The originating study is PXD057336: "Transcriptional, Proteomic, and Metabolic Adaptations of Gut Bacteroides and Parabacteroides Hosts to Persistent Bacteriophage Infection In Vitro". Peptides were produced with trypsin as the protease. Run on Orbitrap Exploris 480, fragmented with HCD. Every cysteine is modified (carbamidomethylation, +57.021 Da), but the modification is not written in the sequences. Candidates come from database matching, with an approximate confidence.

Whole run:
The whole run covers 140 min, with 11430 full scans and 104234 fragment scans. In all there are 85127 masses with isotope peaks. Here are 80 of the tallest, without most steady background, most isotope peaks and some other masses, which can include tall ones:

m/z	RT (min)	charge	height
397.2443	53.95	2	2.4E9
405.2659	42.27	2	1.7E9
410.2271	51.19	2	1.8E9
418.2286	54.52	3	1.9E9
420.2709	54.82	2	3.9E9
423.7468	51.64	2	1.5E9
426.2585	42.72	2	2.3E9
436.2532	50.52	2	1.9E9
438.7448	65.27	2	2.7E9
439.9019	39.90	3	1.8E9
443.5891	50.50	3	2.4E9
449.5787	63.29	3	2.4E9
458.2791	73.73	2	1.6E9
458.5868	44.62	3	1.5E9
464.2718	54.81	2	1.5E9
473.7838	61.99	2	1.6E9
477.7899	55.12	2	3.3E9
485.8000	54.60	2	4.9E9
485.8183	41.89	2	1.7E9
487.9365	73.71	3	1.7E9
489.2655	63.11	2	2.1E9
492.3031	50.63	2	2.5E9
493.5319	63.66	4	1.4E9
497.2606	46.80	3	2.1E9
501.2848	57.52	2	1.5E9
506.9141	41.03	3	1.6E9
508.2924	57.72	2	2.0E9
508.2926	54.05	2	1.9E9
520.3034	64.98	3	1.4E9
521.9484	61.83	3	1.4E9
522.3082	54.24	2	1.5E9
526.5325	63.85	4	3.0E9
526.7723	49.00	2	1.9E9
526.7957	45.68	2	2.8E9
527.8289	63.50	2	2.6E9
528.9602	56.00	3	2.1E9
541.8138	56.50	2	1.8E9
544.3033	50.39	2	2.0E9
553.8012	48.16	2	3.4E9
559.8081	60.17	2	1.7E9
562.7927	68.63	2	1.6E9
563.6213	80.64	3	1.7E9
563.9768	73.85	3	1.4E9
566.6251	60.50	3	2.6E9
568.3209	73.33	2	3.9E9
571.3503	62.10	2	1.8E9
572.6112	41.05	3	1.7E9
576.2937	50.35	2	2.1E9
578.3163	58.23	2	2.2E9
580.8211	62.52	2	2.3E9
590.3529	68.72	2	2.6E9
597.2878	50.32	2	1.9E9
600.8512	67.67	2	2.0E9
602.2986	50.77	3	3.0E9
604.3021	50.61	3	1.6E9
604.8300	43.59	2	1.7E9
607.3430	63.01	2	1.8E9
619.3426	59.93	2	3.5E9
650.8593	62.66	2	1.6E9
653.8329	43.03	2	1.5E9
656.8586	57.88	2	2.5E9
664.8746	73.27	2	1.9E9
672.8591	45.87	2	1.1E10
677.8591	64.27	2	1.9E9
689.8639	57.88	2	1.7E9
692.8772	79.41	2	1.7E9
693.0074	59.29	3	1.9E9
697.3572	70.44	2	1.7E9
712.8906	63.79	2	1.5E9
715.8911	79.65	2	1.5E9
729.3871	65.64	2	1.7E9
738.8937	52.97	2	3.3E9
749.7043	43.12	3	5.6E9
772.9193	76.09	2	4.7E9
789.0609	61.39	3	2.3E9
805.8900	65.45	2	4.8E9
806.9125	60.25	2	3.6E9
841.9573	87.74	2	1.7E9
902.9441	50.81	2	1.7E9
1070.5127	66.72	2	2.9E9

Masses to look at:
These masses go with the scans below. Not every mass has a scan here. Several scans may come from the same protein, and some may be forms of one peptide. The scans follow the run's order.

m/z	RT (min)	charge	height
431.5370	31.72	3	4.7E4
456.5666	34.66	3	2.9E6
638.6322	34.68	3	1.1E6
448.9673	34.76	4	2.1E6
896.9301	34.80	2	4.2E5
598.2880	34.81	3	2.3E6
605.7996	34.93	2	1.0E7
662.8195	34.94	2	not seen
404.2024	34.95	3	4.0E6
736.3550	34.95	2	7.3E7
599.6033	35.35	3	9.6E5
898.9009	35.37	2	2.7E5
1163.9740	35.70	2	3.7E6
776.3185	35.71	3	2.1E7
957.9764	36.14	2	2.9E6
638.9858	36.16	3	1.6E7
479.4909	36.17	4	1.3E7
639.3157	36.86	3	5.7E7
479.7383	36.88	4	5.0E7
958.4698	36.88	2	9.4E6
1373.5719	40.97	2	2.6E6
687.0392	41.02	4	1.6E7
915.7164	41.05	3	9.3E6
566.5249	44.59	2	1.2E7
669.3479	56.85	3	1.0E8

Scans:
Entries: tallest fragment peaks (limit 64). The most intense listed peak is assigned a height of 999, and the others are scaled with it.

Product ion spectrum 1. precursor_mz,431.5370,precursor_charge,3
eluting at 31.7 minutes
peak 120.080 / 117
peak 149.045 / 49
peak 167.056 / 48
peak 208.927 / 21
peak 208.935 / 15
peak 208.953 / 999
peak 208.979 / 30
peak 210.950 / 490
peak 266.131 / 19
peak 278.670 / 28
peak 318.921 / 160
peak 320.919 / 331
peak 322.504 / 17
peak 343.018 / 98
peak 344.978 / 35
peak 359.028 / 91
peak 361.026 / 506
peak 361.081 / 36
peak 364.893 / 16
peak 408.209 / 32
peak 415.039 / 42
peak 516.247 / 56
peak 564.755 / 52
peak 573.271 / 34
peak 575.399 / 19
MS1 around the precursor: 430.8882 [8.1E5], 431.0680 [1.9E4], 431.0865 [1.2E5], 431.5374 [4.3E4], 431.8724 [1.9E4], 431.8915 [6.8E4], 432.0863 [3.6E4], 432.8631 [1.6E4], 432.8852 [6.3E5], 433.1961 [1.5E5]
Hits:
#1 FNSESGDRPQR	0.80
Peak identities:
m/z 278.670: y4^2
m/z 408.209: y7^2
m/z 516.247: y9^2
m/z 573.271: y10^2
m/z 564.755: y10-17^2
m/z 120.080: imm. F

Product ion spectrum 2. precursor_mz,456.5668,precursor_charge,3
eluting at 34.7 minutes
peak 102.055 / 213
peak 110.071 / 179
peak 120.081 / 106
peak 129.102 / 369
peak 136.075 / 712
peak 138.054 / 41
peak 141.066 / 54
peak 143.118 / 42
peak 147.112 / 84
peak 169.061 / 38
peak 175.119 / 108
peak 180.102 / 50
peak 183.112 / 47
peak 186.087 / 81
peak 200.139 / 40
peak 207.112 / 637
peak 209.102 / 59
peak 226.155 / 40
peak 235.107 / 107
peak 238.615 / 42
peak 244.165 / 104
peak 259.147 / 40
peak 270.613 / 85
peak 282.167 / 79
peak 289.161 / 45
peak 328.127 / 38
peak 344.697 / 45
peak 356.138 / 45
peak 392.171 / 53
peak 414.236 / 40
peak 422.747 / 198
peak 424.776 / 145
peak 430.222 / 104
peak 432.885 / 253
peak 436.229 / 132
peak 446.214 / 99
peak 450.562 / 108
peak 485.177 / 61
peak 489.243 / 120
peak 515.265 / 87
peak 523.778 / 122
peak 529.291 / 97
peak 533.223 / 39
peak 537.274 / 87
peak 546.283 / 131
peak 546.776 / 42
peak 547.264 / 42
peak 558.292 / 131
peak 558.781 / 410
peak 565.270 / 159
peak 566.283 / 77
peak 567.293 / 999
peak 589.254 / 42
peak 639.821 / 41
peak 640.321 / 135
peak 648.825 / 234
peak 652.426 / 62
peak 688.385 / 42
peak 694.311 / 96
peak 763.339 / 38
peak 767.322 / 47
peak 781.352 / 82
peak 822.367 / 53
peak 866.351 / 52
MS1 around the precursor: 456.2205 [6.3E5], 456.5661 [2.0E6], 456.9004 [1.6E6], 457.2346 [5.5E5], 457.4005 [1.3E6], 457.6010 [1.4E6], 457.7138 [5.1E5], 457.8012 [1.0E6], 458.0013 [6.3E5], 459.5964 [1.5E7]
Hits:
#1 AYSSDRPYRPR	0.99
Peak identities:
m/z 175.119: y1
m/z 688.385: y5
m/z 344.697: y5^2
m/z 422.747: y6^2
m/z 523.778: y8^2
m/z 567.293: y9^2
m/z 648.825: y10^2
m/z 432.885: y10^3
m/z 235.107: b2
m/z 414.236: y6-17^2
m/z 515.265: y8-17^2
m/z 558.292: y9-18^2
m/z 558.781: y9-17^2
m/z 639.821: y10-18^2
m/z 207.112: a2
m/z 450.562: precursor-18^3
m/z 136.075: imm. Y
Probable co-eluting peptide: HAM[Oxidation]ETSEEFNR (3+), giving b2 209.102, y2 289.161, b3 356.138, y3 436.229, b4 485.177, y4 565.270, y5 694.311, y6 781.352

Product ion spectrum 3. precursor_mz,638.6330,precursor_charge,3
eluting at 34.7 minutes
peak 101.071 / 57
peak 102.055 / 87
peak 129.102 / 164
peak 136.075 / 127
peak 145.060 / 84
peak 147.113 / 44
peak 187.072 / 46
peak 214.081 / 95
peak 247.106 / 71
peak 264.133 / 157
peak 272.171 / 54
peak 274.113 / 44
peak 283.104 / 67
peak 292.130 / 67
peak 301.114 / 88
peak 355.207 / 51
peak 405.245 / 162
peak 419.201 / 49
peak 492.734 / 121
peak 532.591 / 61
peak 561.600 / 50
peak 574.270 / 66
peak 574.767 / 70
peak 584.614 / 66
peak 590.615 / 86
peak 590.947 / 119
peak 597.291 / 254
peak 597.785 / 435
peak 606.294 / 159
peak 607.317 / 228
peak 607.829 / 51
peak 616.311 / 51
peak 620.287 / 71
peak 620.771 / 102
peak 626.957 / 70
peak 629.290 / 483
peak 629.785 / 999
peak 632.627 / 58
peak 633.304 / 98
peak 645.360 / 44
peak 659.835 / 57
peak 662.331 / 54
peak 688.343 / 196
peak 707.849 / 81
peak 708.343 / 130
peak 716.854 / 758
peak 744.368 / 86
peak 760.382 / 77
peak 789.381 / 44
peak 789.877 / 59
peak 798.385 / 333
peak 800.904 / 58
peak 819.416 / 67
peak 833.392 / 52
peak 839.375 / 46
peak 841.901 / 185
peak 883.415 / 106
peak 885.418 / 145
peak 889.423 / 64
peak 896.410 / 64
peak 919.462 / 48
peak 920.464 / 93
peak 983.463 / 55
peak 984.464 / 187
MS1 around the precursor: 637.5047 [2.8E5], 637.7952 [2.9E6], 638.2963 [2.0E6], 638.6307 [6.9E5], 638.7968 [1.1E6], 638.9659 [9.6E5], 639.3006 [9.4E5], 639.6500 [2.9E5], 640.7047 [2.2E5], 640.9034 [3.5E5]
Hits:
#1 GSSSYGGSSYGDRPQRPR	0.99
Peak identities:
m/z 272.171: y2
m/z 405.245: y6^2
m/z 616.311: y10^2
m/z 659.835: y11^2
m/z 688.343: y12^2
m/z 716.854: y13^2
m/z 798.385: y14^2
m/z 841.901: y15^2
m/z 561.600: y15^3
m/z 885.418: y16^2
m/z 590.615: y16^3
m/z 145.060: b2
m/z 607.317: y10-18^2
m/z 707.849: y13-18^2
m/z 708.343: y13-17^2
m/z 789.381: y14-18^2
m/z 789.877: y14-17^2
m/z 833.392: y15-17^2
m/z 214.081: b3-18
m/z 301.114: b4-18
m/z 632.627: precursor-18^3
m/z 101.071: imm. Q
m/z 136.075: imm. Y
m/z 590.947: y16^3 isotope

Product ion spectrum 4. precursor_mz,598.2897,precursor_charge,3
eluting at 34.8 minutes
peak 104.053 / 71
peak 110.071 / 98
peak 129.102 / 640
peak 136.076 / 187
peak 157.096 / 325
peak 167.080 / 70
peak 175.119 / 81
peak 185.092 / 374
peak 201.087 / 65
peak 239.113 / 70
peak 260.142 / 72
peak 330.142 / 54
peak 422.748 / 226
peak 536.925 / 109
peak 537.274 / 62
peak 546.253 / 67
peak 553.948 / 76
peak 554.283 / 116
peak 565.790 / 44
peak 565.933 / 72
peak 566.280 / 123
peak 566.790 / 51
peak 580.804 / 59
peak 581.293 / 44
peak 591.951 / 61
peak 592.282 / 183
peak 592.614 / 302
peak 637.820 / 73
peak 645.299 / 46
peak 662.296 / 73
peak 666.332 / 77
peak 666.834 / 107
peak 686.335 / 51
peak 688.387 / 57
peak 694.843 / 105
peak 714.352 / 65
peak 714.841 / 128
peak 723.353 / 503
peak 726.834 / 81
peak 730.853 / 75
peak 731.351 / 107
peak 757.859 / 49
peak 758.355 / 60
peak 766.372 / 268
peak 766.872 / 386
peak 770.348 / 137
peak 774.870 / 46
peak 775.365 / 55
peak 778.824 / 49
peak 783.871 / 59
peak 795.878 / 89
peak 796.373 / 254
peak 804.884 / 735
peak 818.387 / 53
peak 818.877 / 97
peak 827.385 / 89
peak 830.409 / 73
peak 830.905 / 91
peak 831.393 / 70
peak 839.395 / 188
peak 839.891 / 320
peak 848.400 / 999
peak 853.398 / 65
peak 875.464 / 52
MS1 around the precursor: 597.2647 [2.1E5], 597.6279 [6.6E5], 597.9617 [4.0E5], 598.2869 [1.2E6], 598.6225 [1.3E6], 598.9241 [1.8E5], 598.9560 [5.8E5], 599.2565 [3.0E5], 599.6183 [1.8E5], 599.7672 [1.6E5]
Hits:
#1 PSYGNNSGGDRPYRPR	0.99
Peak identities:
m/z 175.119: y1
m/z 688.387: y5
m/z 422.748: y6^2
m/z 580.804: y10^2
m/z 637.820: y11^2
m/z 694.843: y12^2
m/z 723.353: y13^2
m/z 804.884: y14^2
m/z 536.925: y14^3
m/z 848.400: y15^2
m/z 565.933: y15^3
m/z 185.092: b2
m/z 686.335: y12-17^2
m/z 714.352: y13-18^2
m/z 714.841: y13-17^2
m/z 795.878: y14-18^2
m/z 796.373: y14-17^2
m/z 839.395: y15-18^2
m/z 839.891: y15-17^2
m/z 167.080: b2-18
m/z 330.142: b3-18
m/z 157.096: a2
m/z 592.282: precursor-18^3
m/z 592.614: precursor-17^3
m/z 136.076: imm. Y

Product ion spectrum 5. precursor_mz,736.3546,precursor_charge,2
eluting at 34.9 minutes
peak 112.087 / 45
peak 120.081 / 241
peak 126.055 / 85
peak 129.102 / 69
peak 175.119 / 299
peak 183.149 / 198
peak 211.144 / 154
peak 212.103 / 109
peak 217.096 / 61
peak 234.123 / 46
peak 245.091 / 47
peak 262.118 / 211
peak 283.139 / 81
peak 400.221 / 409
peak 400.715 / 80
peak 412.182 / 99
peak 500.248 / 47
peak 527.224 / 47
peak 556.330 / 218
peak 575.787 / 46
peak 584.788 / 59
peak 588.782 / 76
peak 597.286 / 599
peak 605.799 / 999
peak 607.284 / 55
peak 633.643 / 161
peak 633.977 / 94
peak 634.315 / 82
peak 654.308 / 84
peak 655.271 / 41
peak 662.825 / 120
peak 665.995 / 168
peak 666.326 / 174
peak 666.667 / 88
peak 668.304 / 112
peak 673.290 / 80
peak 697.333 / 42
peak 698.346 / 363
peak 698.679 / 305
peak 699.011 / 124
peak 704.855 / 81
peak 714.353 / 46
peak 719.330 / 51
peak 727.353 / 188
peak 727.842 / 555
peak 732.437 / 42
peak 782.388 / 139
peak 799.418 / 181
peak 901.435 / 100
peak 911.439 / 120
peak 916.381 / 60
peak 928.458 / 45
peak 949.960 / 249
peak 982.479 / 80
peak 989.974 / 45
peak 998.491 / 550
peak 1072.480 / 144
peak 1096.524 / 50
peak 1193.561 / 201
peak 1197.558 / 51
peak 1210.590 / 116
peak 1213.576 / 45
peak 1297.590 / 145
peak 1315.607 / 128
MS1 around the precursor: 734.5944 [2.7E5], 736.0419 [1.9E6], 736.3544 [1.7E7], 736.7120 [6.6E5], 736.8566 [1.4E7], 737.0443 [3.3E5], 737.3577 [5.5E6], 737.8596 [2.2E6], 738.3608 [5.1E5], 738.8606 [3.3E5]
Hits:
#1 FNPNAEGGERPQR	0.99
Peak identities:
m/z 175.119: y1
m/z 556.330: y4
m/z 799.418: y7
m/z 928.458: y8
m/z 500.248: y9^2
m/z 1210.590: y11
m/z 605.799: y11^2
m/z 662.825: y12^2
m/z 262.118: b2
m/z 673.290: b6
m/z 916.381: b9
m/z 1072.480: b10
m/z 1297.590: b12
m/z 782.388: y7-17
m/z 911.439: y8-17
m/z 1193.561: y11-17
m/z 597.286: y11-17^2
m/z 654.308: y12-17^2
m/z 245.091: b2-17
m/z 527.224: b5-17
m/z 234.123: a2
m/z 727.353: precursor-18^2
m/z 727.842: precursor-17^2
m/z 212.103: int NP
m/z 283.139: int PNA
m/z 412.182: int PNAE
m/z 112.087: imm. R-17
m/z 120.081: imm. F

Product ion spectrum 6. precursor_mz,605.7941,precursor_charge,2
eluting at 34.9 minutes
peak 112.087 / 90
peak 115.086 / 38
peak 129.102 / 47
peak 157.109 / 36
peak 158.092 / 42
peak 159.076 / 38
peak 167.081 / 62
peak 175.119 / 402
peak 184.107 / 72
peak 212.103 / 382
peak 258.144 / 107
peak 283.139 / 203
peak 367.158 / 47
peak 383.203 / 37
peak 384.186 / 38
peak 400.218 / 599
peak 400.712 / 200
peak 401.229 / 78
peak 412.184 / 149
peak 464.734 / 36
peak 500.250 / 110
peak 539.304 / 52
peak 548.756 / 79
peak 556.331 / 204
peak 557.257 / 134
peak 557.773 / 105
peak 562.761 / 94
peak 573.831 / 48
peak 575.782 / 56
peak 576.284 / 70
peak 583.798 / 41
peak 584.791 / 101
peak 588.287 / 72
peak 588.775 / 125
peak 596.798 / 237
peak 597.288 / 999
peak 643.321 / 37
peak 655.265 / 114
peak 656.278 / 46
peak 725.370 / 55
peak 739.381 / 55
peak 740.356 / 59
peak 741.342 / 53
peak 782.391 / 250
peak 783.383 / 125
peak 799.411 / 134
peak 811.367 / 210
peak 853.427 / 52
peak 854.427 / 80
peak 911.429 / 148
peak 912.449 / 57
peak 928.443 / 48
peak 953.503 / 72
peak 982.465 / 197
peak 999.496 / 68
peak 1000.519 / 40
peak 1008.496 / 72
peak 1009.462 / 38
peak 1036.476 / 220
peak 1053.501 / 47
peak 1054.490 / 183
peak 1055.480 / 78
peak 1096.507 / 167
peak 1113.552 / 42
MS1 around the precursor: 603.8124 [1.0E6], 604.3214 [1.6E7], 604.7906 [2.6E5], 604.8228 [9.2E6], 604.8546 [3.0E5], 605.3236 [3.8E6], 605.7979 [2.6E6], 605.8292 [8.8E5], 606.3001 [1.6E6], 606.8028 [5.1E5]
Relative to scan 5, the neutral mass is about 261.12 Da lighter. The two peak together, so the shorter may have broken off the longer in the ion source. Shared peaks include scan 5's y1, y4, y7 and y9^2. Shifted by that mass: scan 5's b9 to 655.265 (b7 here), b10 to 811.367 (b8 here), b12 to 1036.476 (b10 here).
Hits:
#1 PNAEGGERPQR	0.90
Peak identities:
m/z 175.119: y1
m/z 556.331: y4
m/z 799.411: y7
m/z 464.734: y8^2
m/z 999.496: y9
m/z 500.250: y9^2
m/z 1113.552: y10
m/z 212.103: b2
m/z 283.139: b3
m/z 412.184: b4
m/z 655.265: b7
m/z 811.367: b8
m/z 1036.476: b10
m/z 157.109: y1-18
m/z 158.092: y1-17
m/z 383.203: y3-17
m/z 539.304: y4-17
m/z 725.370: y6-17
m/z 782.391: y7-17
m/z 911.429: y8-17
m/z 982.465: y9-17
m/z 1096.507: y10-17
m/z 548.756: y10-17^2
m/z 184.107: a2
m/z 384.186: a4
m/z 596.798: precursor-18^2
m/z 597.288: precursor-17^2
m/z 112.087: imm. R-17

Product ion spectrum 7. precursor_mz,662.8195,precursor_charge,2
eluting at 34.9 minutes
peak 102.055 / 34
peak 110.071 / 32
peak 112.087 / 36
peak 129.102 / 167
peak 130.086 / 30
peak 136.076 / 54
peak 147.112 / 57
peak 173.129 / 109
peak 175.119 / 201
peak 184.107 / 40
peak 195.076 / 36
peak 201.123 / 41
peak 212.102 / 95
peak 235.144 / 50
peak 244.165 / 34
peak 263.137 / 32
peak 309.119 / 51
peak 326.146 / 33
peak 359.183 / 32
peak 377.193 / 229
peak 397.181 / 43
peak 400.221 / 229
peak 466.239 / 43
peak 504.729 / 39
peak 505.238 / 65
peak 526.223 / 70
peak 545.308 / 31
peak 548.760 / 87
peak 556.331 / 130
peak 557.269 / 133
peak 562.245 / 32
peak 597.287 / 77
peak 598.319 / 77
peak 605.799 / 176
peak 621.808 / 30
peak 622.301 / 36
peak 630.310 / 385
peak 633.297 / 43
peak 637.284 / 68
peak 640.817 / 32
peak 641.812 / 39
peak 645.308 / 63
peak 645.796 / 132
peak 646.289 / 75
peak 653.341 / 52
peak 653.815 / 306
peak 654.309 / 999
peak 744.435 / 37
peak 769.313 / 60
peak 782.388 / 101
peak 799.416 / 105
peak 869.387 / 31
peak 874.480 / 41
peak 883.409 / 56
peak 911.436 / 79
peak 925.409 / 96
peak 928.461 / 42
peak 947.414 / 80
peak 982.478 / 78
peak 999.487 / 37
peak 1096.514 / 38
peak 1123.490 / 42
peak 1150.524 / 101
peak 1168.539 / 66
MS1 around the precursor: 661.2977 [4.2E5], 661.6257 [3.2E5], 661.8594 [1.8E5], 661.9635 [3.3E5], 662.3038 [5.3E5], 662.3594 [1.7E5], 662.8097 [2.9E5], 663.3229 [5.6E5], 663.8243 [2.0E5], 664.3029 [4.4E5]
Compared with scan 6, the neutral mass is about 114.05 Da heavier. The peaks in common include scan 6's y1, y4, y7 and y9. Shifted by that mass: that scan's b2 to 326.146 (b3 here), b3 to 397.181 (b4 here), b4 to 526.223 (b5 here), b7 to 769.313 (b8 here), b8 to 925.409 (b9 here).
Hits:
#1 NPNAEGGERPQR	0.99
Peak identities:
m/z 175.119: y1
m/z 556.331: y4
m/z 799.416: y7
m/z 928.461: y8
m/z 999.487: y9
m/z 557.269: y10^2
m/z 605.799: y11^2
m/z 212.102: b2
m/z 326.146: b3
m/z 397.181: b4
m/z 526.223: b5
m/z 769.313: b8
m/z 925.409: b9
m/z 1150.524: b11
m/z 782.388: y7-17
m/z 911.436: y8-17
m/z 982.478: y9-17
m/z 1096.514: y10-17
m/z 548.760: y10-17^2
m/z 597.287: y11-17^2
m/z 195.076: b2-17
m/z 309.119: b3-17
m/z 184.107: a2
m/z 653.815: precursor-18^2
m/z 654.309: precursor-17^2
m/z 102.055: imm. E
m/z 112.087: imm. R-17

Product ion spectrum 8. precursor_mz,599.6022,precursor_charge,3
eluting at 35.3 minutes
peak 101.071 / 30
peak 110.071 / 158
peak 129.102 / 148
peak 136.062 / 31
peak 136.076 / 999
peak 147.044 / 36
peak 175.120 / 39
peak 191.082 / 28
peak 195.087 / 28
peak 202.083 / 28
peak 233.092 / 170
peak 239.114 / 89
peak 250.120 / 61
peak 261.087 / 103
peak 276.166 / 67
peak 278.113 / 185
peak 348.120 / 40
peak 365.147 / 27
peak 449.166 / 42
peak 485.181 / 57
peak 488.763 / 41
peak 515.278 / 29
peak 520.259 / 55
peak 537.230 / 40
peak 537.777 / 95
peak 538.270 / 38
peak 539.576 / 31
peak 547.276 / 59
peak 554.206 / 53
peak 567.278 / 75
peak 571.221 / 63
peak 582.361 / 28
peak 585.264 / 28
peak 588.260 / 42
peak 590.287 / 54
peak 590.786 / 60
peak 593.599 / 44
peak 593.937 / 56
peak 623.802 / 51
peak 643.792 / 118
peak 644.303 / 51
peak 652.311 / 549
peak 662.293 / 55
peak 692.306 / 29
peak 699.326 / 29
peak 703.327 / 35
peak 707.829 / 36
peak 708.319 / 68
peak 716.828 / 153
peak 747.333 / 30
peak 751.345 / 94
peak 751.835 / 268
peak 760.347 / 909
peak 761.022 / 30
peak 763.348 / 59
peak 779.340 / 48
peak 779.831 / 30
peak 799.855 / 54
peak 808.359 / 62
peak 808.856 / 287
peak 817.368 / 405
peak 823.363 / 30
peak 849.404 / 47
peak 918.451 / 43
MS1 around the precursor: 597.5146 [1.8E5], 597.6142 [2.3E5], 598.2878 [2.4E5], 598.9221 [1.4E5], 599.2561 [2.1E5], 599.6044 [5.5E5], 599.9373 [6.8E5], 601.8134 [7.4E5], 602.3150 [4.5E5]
Hits:
#1 YNSEGGDRPQRPSYGN	0.98
Peak identities:
m/z 537.230: y5
m/z 918.451: y8
m/z 537.777: y9^2
m/z 623.802: y11^2
m/z 652.311: y12^2
m/z 716.828: y13^2
m/z 760.347: y14^2
m/z 817.368: y15^2
m/z 278.113: b2
m/z 365.147: b3
m/z 643.792: y12-17^2
m/z 707.829: y13-18^2
m/z 708.319: y13-17^2
m/z 751.345: y14-18^2
m/z 751.835: y14-17^2
m/z 808.359: y15-18^2
m/z 808.856: y15-17^2
m/z 261.087: b2-17
m/z 348.120: b3-17
m/z 250.120: a2
m/z 593.599: precursor-18^3
m/z 202.083: int NS
m/z 101.071: imm. Q
m/z 136.076: imm. Y
m/z 593.937: precursor-18^3 isotope

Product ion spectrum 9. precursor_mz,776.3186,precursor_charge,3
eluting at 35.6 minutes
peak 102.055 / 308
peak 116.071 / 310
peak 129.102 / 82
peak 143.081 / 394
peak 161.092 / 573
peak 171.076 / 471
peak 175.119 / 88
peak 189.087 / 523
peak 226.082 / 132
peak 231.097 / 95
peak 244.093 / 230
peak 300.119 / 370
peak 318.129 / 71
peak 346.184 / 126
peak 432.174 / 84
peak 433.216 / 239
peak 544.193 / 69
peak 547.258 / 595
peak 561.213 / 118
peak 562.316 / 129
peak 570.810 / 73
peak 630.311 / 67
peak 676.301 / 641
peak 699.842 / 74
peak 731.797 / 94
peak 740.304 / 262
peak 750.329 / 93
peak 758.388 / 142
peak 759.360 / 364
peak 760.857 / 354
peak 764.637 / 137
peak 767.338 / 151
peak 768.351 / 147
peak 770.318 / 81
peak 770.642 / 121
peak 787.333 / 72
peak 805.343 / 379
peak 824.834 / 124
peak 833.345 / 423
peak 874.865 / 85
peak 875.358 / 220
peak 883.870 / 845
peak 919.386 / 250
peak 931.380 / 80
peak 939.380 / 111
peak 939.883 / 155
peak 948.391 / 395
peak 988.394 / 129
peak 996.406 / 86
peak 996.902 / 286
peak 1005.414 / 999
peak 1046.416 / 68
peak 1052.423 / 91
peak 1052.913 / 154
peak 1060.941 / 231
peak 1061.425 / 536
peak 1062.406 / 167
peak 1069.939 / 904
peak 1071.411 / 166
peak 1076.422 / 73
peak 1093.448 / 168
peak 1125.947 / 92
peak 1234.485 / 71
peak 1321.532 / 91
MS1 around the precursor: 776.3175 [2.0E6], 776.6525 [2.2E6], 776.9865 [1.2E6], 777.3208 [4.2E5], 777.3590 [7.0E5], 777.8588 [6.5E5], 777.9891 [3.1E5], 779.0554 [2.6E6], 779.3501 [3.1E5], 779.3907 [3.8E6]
Hits:
#1 STENETWRDDSSNEENSGNR	0.99
Peak identities:
m/z 175.119: y1
m/z 346.184: y3
m/z 433.216: y4
m/z 547.258: y5
m/z 676.301: y6
m/z 805.343: y7
m/z 919.386: y8
m/z 1093.448: y10
m/z 740.304: y13^2
m/z 833.345: y14^2
m/z 883.870: y15^2
m/z 948.391: y16^2
m/z 1005.414: y17^2
m/z 1069.939: y18^2
m/z 189.087: b2
m/z 318.129: b3
m/z 432.174: b4
m/z 561.213: b5
m/z 1234.485: b10
m/z 1321.532: b11
m/z 787.333: y7-18
m/z 1076.422: y10-17
m/z 731.797: y13-17^2
m/z 824.834: y14-17^2
m/z 874.865: y15-18^2
m/z 875.358: y15-17^2
m/z 939.380: y16-18^2
m/z 939.883: y16-17^2
m/z 996.406: y17-18^2
m/z 996.902: y17-17^2
m/z 1061.425: y18-17^2
m/z 171.076: b2-18
m/z 300.119: b3-18
m/z 544.193: b5-17
m/z 161.092: a2
m/z 770.318: precursor-18^3
m/z 770.642: precursor-17^3
m/z 226.082: int EN-18
m/z 231.097: int TE
m/z 244.093: int EN
m/z 102.055: imm. E

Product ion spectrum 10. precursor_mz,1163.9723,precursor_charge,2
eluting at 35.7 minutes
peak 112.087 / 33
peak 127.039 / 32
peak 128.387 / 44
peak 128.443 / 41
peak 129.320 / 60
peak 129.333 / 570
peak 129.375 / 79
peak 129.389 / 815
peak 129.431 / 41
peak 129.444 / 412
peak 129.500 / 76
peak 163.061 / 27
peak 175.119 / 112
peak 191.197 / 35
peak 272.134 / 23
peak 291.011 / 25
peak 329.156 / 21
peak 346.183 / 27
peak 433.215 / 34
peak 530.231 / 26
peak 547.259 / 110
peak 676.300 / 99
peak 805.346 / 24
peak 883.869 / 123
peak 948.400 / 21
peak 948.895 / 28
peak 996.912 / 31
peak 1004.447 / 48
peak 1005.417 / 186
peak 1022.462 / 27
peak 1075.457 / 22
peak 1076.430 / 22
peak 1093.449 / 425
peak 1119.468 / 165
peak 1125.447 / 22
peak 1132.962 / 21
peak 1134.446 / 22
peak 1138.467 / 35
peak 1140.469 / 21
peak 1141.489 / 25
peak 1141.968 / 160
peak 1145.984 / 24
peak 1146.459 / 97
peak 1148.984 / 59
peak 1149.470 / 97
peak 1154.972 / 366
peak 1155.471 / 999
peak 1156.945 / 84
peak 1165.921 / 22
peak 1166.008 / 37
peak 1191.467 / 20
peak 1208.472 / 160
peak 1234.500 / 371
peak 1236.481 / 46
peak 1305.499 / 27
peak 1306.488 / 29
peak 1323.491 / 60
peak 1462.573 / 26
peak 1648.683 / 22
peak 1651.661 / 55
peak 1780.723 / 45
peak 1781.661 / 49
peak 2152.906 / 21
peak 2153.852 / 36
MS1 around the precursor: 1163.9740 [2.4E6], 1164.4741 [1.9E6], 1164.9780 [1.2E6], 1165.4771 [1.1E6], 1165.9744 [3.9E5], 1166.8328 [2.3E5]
The same neutral mass as scan 9, in a different charge state and at about the same time. Shared peaks include that scan's y4, y5, y6, y7, y10, y15^2, y16^2 and y17^2.
Hits:
#1 STENETWRDDSSNEENSGNR	0.99
Peak identities:
m/z 175.119: y1
m/z 346.183: y3
m/z 433.215: y4
m/z 547.259: y5
m/z 676.300: y6
m/z 805.346: y7
m/z 1093.449: y10
m/z 1208.472: y11
m/z 1323.491: y12
m/z 883.869: y15^2
m/z 948.400: y16^2
m/z 1005.417: y17^2
m/z 1004.447: b8
m/z 1119.468: b9
m/z 1234.500: b10
m/z 1651.661: b14
m/z 272.134: y2-17
m/z 329.156: y3-17
m/z 530.231: y5-17
m/z 1075.457: y10-18
m/z 1076.430: y10-17
m/z 1191.467: y11-17
m/z 1305.499: y12-18
m/z 1306.488: y12-17
m/z 1462.573: y13-17
m/z 1648.683: y14-17
m/z 996.912: y17-17^2
m/z 1154.972: precursor-18^2
m/z 1155.471: precursor-17^2
m/z 112.087: imm. R-17
m/z 948.895: y16^2 isotope

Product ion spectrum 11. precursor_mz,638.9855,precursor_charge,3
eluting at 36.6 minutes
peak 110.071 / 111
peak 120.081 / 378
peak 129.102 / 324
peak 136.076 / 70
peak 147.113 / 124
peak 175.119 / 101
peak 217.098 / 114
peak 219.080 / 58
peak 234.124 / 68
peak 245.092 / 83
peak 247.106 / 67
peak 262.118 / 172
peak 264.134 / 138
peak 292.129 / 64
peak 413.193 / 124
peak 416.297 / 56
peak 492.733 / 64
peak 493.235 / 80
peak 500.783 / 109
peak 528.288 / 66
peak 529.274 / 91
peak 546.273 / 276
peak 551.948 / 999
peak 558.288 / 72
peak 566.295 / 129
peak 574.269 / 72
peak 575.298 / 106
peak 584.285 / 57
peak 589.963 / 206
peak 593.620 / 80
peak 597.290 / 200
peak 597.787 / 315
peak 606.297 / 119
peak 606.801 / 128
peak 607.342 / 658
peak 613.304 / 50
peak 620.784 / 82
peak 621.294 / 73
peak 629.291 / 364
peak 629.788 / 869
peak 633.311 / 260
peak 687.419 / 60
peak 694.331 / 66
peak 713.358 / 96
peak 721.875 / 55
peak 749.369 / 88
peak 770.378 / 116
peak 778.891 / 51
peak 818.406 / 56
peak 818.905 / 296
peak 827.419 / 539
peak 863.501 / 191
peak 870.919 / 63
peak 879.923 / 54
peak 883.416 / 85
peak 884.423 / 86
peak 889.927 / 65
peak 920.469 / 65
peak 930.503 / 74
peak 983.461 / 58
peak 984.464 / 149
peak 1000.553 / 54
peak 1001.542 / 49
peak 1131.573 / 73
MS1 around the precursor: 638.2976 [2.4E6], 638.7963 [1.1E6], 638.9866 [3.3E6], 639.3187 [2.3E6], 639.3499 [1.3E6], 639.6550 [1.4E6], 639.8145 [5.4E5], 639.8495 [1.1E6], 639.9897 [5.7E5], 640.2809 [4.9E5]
Hits:
#1 FNPNGGGRPGGYGRPQQR	0.90
Peak identities:
m/z 175.119: y1
m/z 528.288: y4
m/z 558.288: y10^2
m/z 721.875: y14^2
m/z 778.891: y15^2
m/z 827.419: y16^2
m/z 551.948: y16^3
m/z 589.963: y17^3
m/z 262.118: b2
m/z 694.331: b14^2
m/z 870.919: b17^2
m/z 713.358: y14-17^2
m/z 770.378: y15-17^2
m/z 818.905: y16-17^2
m/z 245.092: b2-17
m/z 234.124: a2
m/z 633.311: precursor-17^3
m/z 120.081: imm. F
m/z 136.076: imm. Y

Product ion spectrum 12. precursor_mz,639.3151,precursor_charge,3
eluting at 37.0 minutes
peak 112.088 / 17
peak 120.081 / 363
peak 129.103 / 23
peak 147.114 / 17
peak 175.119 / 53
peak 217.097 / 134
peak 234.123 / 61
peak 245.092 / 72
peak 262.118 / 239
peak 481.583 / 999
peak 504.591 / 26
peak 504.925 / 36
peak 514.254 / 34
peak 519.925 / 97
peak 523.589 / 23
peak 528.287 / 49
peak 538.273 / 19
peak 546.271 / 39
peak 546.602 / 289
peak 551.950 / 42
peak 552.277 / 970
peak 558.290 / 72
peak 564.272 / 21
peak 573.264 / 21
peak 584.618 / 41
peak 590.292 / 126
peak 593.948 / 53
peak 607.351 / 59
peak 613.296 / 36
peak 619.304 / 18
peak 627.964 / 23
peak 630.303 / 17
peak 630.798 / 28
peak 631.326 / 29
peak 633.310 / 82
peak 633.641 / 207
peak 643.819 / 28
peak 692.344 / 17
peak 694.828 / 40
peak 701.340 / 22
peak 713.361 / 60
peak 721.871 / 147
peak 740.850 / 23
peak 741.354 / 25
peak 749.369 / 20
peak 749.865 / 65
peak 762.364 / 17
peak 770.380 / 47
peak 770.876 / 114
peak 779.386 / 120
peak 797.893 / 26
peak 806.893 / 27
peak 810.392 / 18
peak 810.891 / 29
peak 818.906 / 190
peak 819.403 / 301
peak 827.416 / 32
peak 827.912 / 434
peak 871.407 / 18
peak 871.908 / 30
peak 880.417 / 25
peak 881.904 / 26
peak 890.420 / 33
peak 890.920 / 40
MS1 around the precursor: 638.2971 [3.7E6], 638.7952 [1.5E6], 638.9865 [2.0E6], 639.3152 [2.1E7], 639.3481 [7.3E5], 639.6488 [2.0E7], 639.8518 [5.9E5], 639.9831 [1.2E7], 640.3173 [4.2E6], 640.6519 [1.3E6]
Compared with scan 11, this peptide measures about 0.99 Da heavier. Recurring here: scan 11's b2, y1, y4, y10^2 and y14^2. Moved by the same mass, divided by the ion's charge: scan 11's b14^2 to 694.828, b17^2 to 871.407, y15^2 to 779.386, y16^2 to 827.912, y16^3 to 552.277.
Hits:
#1 FNPN[Deamidated]GGGRPGGYGRPQQR	0.90
Peak identities:
m/z 175.119: y1
m/z 528.287: y4
m/z 558.290: y10^2
m/z 721.871: y14^2
m/z 779.386: y15^2
m/z 519.925: y15^3
m/z 827.912: y16^2
m/z 552.277: y16^3
m/z 590.292: y17^3
m/z 262.118: b2
m/z 694.828: b14^2
m/z 871.407: b17^2
m/z 713.361: y14-17^2
m/z 770.876: y15-17^2
m/z 819.403: y16-17^2
m/z 245.092: b2-17
m/z 234.123: a2
m/z 633.310: precursor-18^3
m/z 633.641: precursor-17^3
m/z 112.088: imm. R-17
m/z 120.081: imm. F
m/z 871.908: b17^2 isotope

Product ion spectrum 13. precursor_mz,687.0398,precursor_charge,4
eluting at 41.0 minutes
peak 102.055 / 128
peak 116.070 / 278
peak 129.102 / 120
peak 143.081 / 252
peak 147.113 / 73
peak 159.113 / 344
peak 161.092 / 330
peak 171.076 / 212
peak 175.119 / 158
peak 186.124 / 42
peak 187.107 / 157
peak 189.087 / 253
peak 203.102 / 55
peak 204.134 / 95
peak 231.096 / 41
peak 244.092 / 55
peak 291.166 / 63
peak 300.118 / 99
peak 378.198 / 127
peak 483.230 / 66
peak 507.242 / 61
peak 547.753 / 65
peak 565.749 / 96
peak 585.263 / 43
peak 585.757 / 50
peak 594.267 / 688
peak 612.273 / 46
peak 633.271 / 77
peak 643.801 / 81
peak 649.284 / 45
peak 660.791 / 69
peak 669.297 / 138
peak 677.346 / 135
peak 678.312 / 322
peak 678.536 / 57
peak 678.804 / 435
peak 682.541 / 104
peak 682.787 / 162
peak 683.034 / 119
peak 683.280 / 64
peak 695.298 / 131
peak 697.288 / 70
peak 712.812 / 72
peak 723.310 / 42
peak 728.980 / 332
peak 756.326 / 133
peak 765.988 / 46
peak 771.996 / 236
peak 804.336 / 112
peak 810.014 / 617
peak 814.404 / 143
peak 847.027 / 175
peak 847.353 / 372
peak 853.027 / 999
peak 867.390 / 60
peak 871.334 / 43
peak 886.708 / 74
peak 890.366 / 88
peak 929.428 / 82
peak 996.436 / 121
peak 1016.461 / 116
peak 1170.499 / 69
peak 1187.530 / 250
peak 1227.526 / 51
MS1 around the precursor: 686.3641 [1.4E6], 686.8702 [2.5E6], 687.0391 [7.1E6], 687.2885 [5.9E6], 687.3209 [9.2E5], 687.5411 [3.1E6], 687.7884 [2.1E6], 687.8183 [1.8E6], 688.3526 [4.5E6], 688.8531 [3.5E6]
Hits:
#1 STENETWRDDSSNEENSGNRFDR	0.99
Peak identities:
m/z 175.119: y1
m/z 483.230: y8^2
m/z 547.753: y9^2
m/z 612.273: y10^2
m/z 669.297: y11^2
m/z 712.812: y12^2
m/z 756.326: y13^2
m/z 633.271: y16^3
m/z 695.298: y17^3
m/z 728.980: y18^3
m/z 771.996: y19^3
m/z 810.014: y20^3
m/z 853.027: y21^3
m/z 886.708: y22^3
m/z 189.087: b2
m/z 171.076: b2-18
m/z 300.118: b3-18
m/z 161.092: a2
m/z 682.541: precursor-18^4
m/z 682.787: precursor-17^4
m/z 203.102: int TE-28
m/z 231.096: int TE
m/z 244.092: int EN
m/z 102.055: imm. E
m/z 683.034: precursor-17^4 isotope
m/z 683.280: precursor-17^4 2nd isotope

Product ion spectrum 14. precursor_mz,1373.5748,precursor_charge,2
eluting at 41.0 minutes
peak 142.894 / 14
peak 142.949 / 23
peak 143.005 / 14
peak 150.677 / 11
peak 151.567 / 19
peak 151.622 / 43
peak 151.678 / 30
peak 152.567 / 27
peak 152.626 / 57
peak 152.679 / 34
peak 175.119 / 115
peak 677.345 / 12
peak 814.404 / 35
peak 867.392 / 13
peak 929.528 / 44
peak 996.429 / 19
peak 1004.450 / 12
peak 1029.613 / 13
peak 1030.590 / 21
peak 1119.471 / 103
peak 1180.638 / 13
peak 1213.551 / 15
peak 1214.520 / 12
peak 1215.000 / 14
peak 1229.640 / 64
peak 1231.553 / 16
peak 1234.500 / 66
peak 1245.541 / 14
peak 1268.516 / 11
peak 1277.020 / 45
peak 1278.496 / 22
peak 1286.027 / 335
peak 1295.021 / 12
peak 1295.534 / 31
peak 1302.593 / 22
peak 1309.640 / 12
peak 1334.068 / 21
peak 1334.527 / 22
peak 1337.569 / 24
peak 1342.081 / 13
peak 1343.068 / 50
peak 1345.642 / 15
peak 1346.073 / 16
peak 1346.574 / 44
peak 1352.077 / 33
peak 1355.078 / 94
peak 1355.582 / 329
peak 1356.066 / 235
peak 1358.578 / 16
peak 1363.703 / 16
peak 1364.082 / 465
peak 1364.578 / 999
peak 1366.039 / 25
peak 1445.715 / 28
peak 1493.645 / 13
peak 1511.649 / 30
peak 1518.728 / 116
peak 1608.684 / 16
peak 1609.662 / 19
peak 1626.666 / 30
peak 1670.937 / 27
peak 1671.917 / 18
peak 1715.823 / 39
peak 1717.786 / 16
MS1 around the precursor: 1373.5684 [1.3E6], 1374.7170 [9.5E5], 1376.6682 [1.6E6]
Hits:
#1 STENETWRDDSSNEENSGNRFDR as its M+1 isotope	0.85
Peak identities:
m/z 175.119: y1
m/z 1337.569: y11
m/z 1511.649: y13
m/z 1626.666: y14
m/z 1214.520: y20^2
m/z 1004.450: b8
m/z 1119.471: b9
m/z 1234.500: b10
m/z 1286.027: b22^2
m/z 1493.645: y13-18
m/z 1608.684: y14-18
m/z 1609.662: y14-17
m/z 1277.020: b22-18^2
m/z 1364.082: precursor-18^2
m/z 1364.578: precursor-17^2

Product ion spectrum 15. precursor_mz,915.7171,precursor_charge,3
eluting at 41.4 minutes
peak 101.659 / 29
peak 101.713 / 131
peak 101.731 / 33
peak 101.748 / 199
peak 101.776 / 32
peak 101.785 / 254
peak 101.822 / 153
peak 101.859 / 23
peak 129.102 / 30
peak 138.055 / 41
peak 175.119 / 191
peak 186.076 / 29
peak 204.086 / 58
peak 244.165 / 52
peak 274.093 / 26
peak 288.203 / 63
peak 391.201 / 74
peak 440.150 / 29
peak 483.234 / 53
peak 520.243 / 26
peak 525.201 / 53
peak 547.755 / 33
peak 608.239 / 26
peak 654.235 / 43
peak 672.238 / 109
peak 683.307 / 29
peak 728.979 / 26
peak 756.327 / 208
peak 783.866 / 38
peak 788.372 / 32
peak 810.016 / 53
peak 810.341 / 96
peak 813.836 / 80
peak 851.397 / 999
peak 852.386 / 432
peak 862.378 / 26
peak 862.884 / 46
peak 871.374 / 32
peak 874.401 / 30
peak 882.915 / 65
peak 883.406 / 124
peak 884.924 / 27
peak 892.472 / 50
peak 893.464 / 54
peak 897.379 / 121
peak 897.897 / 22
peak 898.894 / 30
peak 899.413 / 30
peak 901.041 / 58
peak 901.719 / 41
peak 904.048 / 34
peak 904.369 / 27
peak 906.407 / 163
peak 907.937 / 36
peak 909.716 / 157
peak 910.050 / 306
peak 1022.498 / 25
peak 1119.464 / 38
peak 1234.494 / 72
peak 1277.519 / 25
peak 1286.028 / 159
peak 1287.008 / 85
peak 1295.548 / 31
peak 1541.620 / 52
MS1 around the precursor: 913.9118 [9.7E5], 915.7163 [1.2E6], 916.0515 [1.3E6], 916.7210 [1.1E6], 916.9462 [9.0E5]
Same neutral mass as scan 13, at another charge and at about the same time. The peaks in common include that scan's y1, y8^2, y9^2 and y13^2.
Hits:
#1 STENETWRDDSSNEENSGNRFDR	0.90
Peak identities:
m/z 175.119: y1
m/z 851.397: y7
m/z 483.234: y8^2
m/z 547.755: y9^2
m/z 756.327: y13^2
m/z 813.836: y14^2
m/z 1119.464: b9
m/z 1234.494: b10
m/z 1286.028: b22^2
m/z 1277.519: b22-17^2
m/z 909.716: precursor-18^3
m/z 910.050: precursor-17^3

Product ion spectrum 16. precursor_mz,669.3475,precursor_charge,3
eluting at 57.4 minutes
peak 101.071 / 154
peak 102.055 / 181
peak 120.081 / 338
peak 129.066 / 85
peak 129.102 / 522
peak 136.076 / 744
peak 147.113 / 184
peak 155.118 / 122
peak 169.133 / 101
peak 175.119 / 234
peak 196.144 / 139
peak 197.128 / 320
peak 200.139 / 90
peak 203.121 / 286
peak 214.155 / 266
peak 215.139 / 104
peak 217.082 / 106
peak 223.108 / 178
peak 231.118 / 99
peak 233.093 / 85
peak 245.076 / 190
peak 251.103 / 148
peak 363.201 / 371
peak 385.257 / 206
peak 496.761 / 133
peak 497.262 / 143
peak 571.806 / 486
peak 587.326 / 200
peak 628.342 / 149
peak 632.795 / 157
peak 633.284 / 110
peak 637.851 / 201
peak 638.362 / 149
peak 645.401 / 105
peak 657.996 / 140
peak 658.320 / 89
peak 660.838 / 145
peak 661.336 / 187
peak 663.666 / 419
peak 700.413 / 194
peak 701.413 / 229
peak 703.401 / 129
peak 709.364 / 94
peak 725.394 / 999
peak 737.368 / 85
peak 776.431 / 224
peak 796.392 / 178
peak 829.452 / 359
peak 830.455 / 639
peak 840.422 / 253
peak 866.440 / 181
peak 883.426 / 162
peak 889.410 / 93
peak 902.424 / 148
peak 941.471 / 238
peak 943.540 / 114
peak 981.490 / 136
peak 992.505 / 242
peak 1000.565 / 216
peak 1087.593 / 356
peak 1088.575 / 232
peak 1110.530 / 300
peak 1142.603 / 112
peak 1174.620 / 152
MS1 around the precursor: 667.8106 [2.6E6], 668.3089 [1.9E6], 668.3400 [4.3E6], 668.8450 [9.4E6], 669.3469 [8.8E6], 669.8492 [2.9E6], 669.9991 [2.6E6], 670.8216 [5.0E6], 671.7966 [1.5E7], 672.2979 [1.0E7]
Hits:
#1 QIEYKEQFVDPNEPIR as its M+1 isotope	0.65
Peak identities:
m/z 175.119: y1
m/z 385.257: y3
m/z 628.342: y5
m/z 725.394: y6
m/z 363.201: y6^2
m/z 840.422: y7
m/z 902.424: b7-17
m/z 101.071: a1
m/z 214.155: a2
m/z 102.055: imm. E
m/z 120.081: imm. F
m/z 136.076: imm. Y

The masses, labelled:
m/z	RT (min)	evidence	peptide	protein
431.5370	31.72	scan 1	FNSESGDRPQR (uncertain)	rluB, if the peptide is right
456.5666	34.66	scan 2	AYSSDRPYRPR	rluB
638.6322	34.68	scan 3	GSSSYGGSSYGDRPQRPR	rluB
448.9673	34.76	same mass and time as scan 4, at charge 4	PSYGNNSGGDRPYRPR	rluB
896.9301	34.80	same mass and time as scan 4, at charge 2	PSYGNNSGGDRPYRPR	rluB
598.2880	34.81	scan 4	PSYGNNSGGDRPYRPR	rluB
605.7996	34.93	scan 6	PNAEGGERPQR	rluB
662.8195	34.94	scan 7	NPNAEGGERPQR	rluB
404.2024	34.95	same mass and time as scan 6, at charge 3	PNAEGGERPQR	rluB
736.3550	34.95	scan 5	FNPNAEGGERPQR	rluB
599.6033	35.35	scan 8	YNSEGGDRPQRPSYGN	rluB
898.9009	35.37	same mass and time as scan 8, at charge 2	YNSEGGDRPQRPSYGN	rluB
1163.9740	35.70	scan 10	STENETWRDDSSNEENSGNR	rluB
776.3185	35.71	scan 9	STENETWRDDSSNEENSGNR	rluB
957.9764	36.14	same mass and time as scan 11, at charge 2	FNPNGGGRPGGYGRPQQR	rluB
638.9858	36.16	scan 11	FNPNGGGRPGGYGRPQQR	rluB
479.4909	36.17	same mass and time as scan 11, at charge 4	FNPNGGGRPGGYGRPQQR	rluB
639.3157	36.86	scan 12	FNPN[Deamidated]GGGRPGGYGRPQQR	rluB
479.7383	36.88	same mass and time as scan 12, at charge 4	FNPN[Deamidated]GGGRPGGYGRPQQR	rluB
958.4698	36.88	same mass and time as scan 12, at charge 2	FNPN[Deamidated]GGGRPGGYGRPQQR	rluB
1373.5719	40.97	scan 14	STENETWRDDSSNEENSGNRFDR as its M+1 isotope	rluB
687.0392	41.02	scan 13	STENETWRDDSSNEENSGNRFDR	rluB
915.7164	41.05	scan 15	STENETWRDDSSNEENSGNRFDR	rluB
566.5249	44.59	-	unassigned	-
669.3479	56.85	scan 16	QIEYKEQFVDPNEPIR as its M+1 isotope (uncertain)	a variant or close relative of rluB, if the peptide is right

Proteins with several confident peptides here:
- Scans 2, 3, 4, 5, 6, 7, 8, 9, 10, 11, 12, 13, 14 and 15: 10 peptides of Pseudouridine synthase (rluB, A0A6N2XGV8, Bacteroides intestinalis). These scans cover residues 2-24, 57-80, 101-127 and 184-219 of its 484 residues. Scans 1 and 16 may belong here too.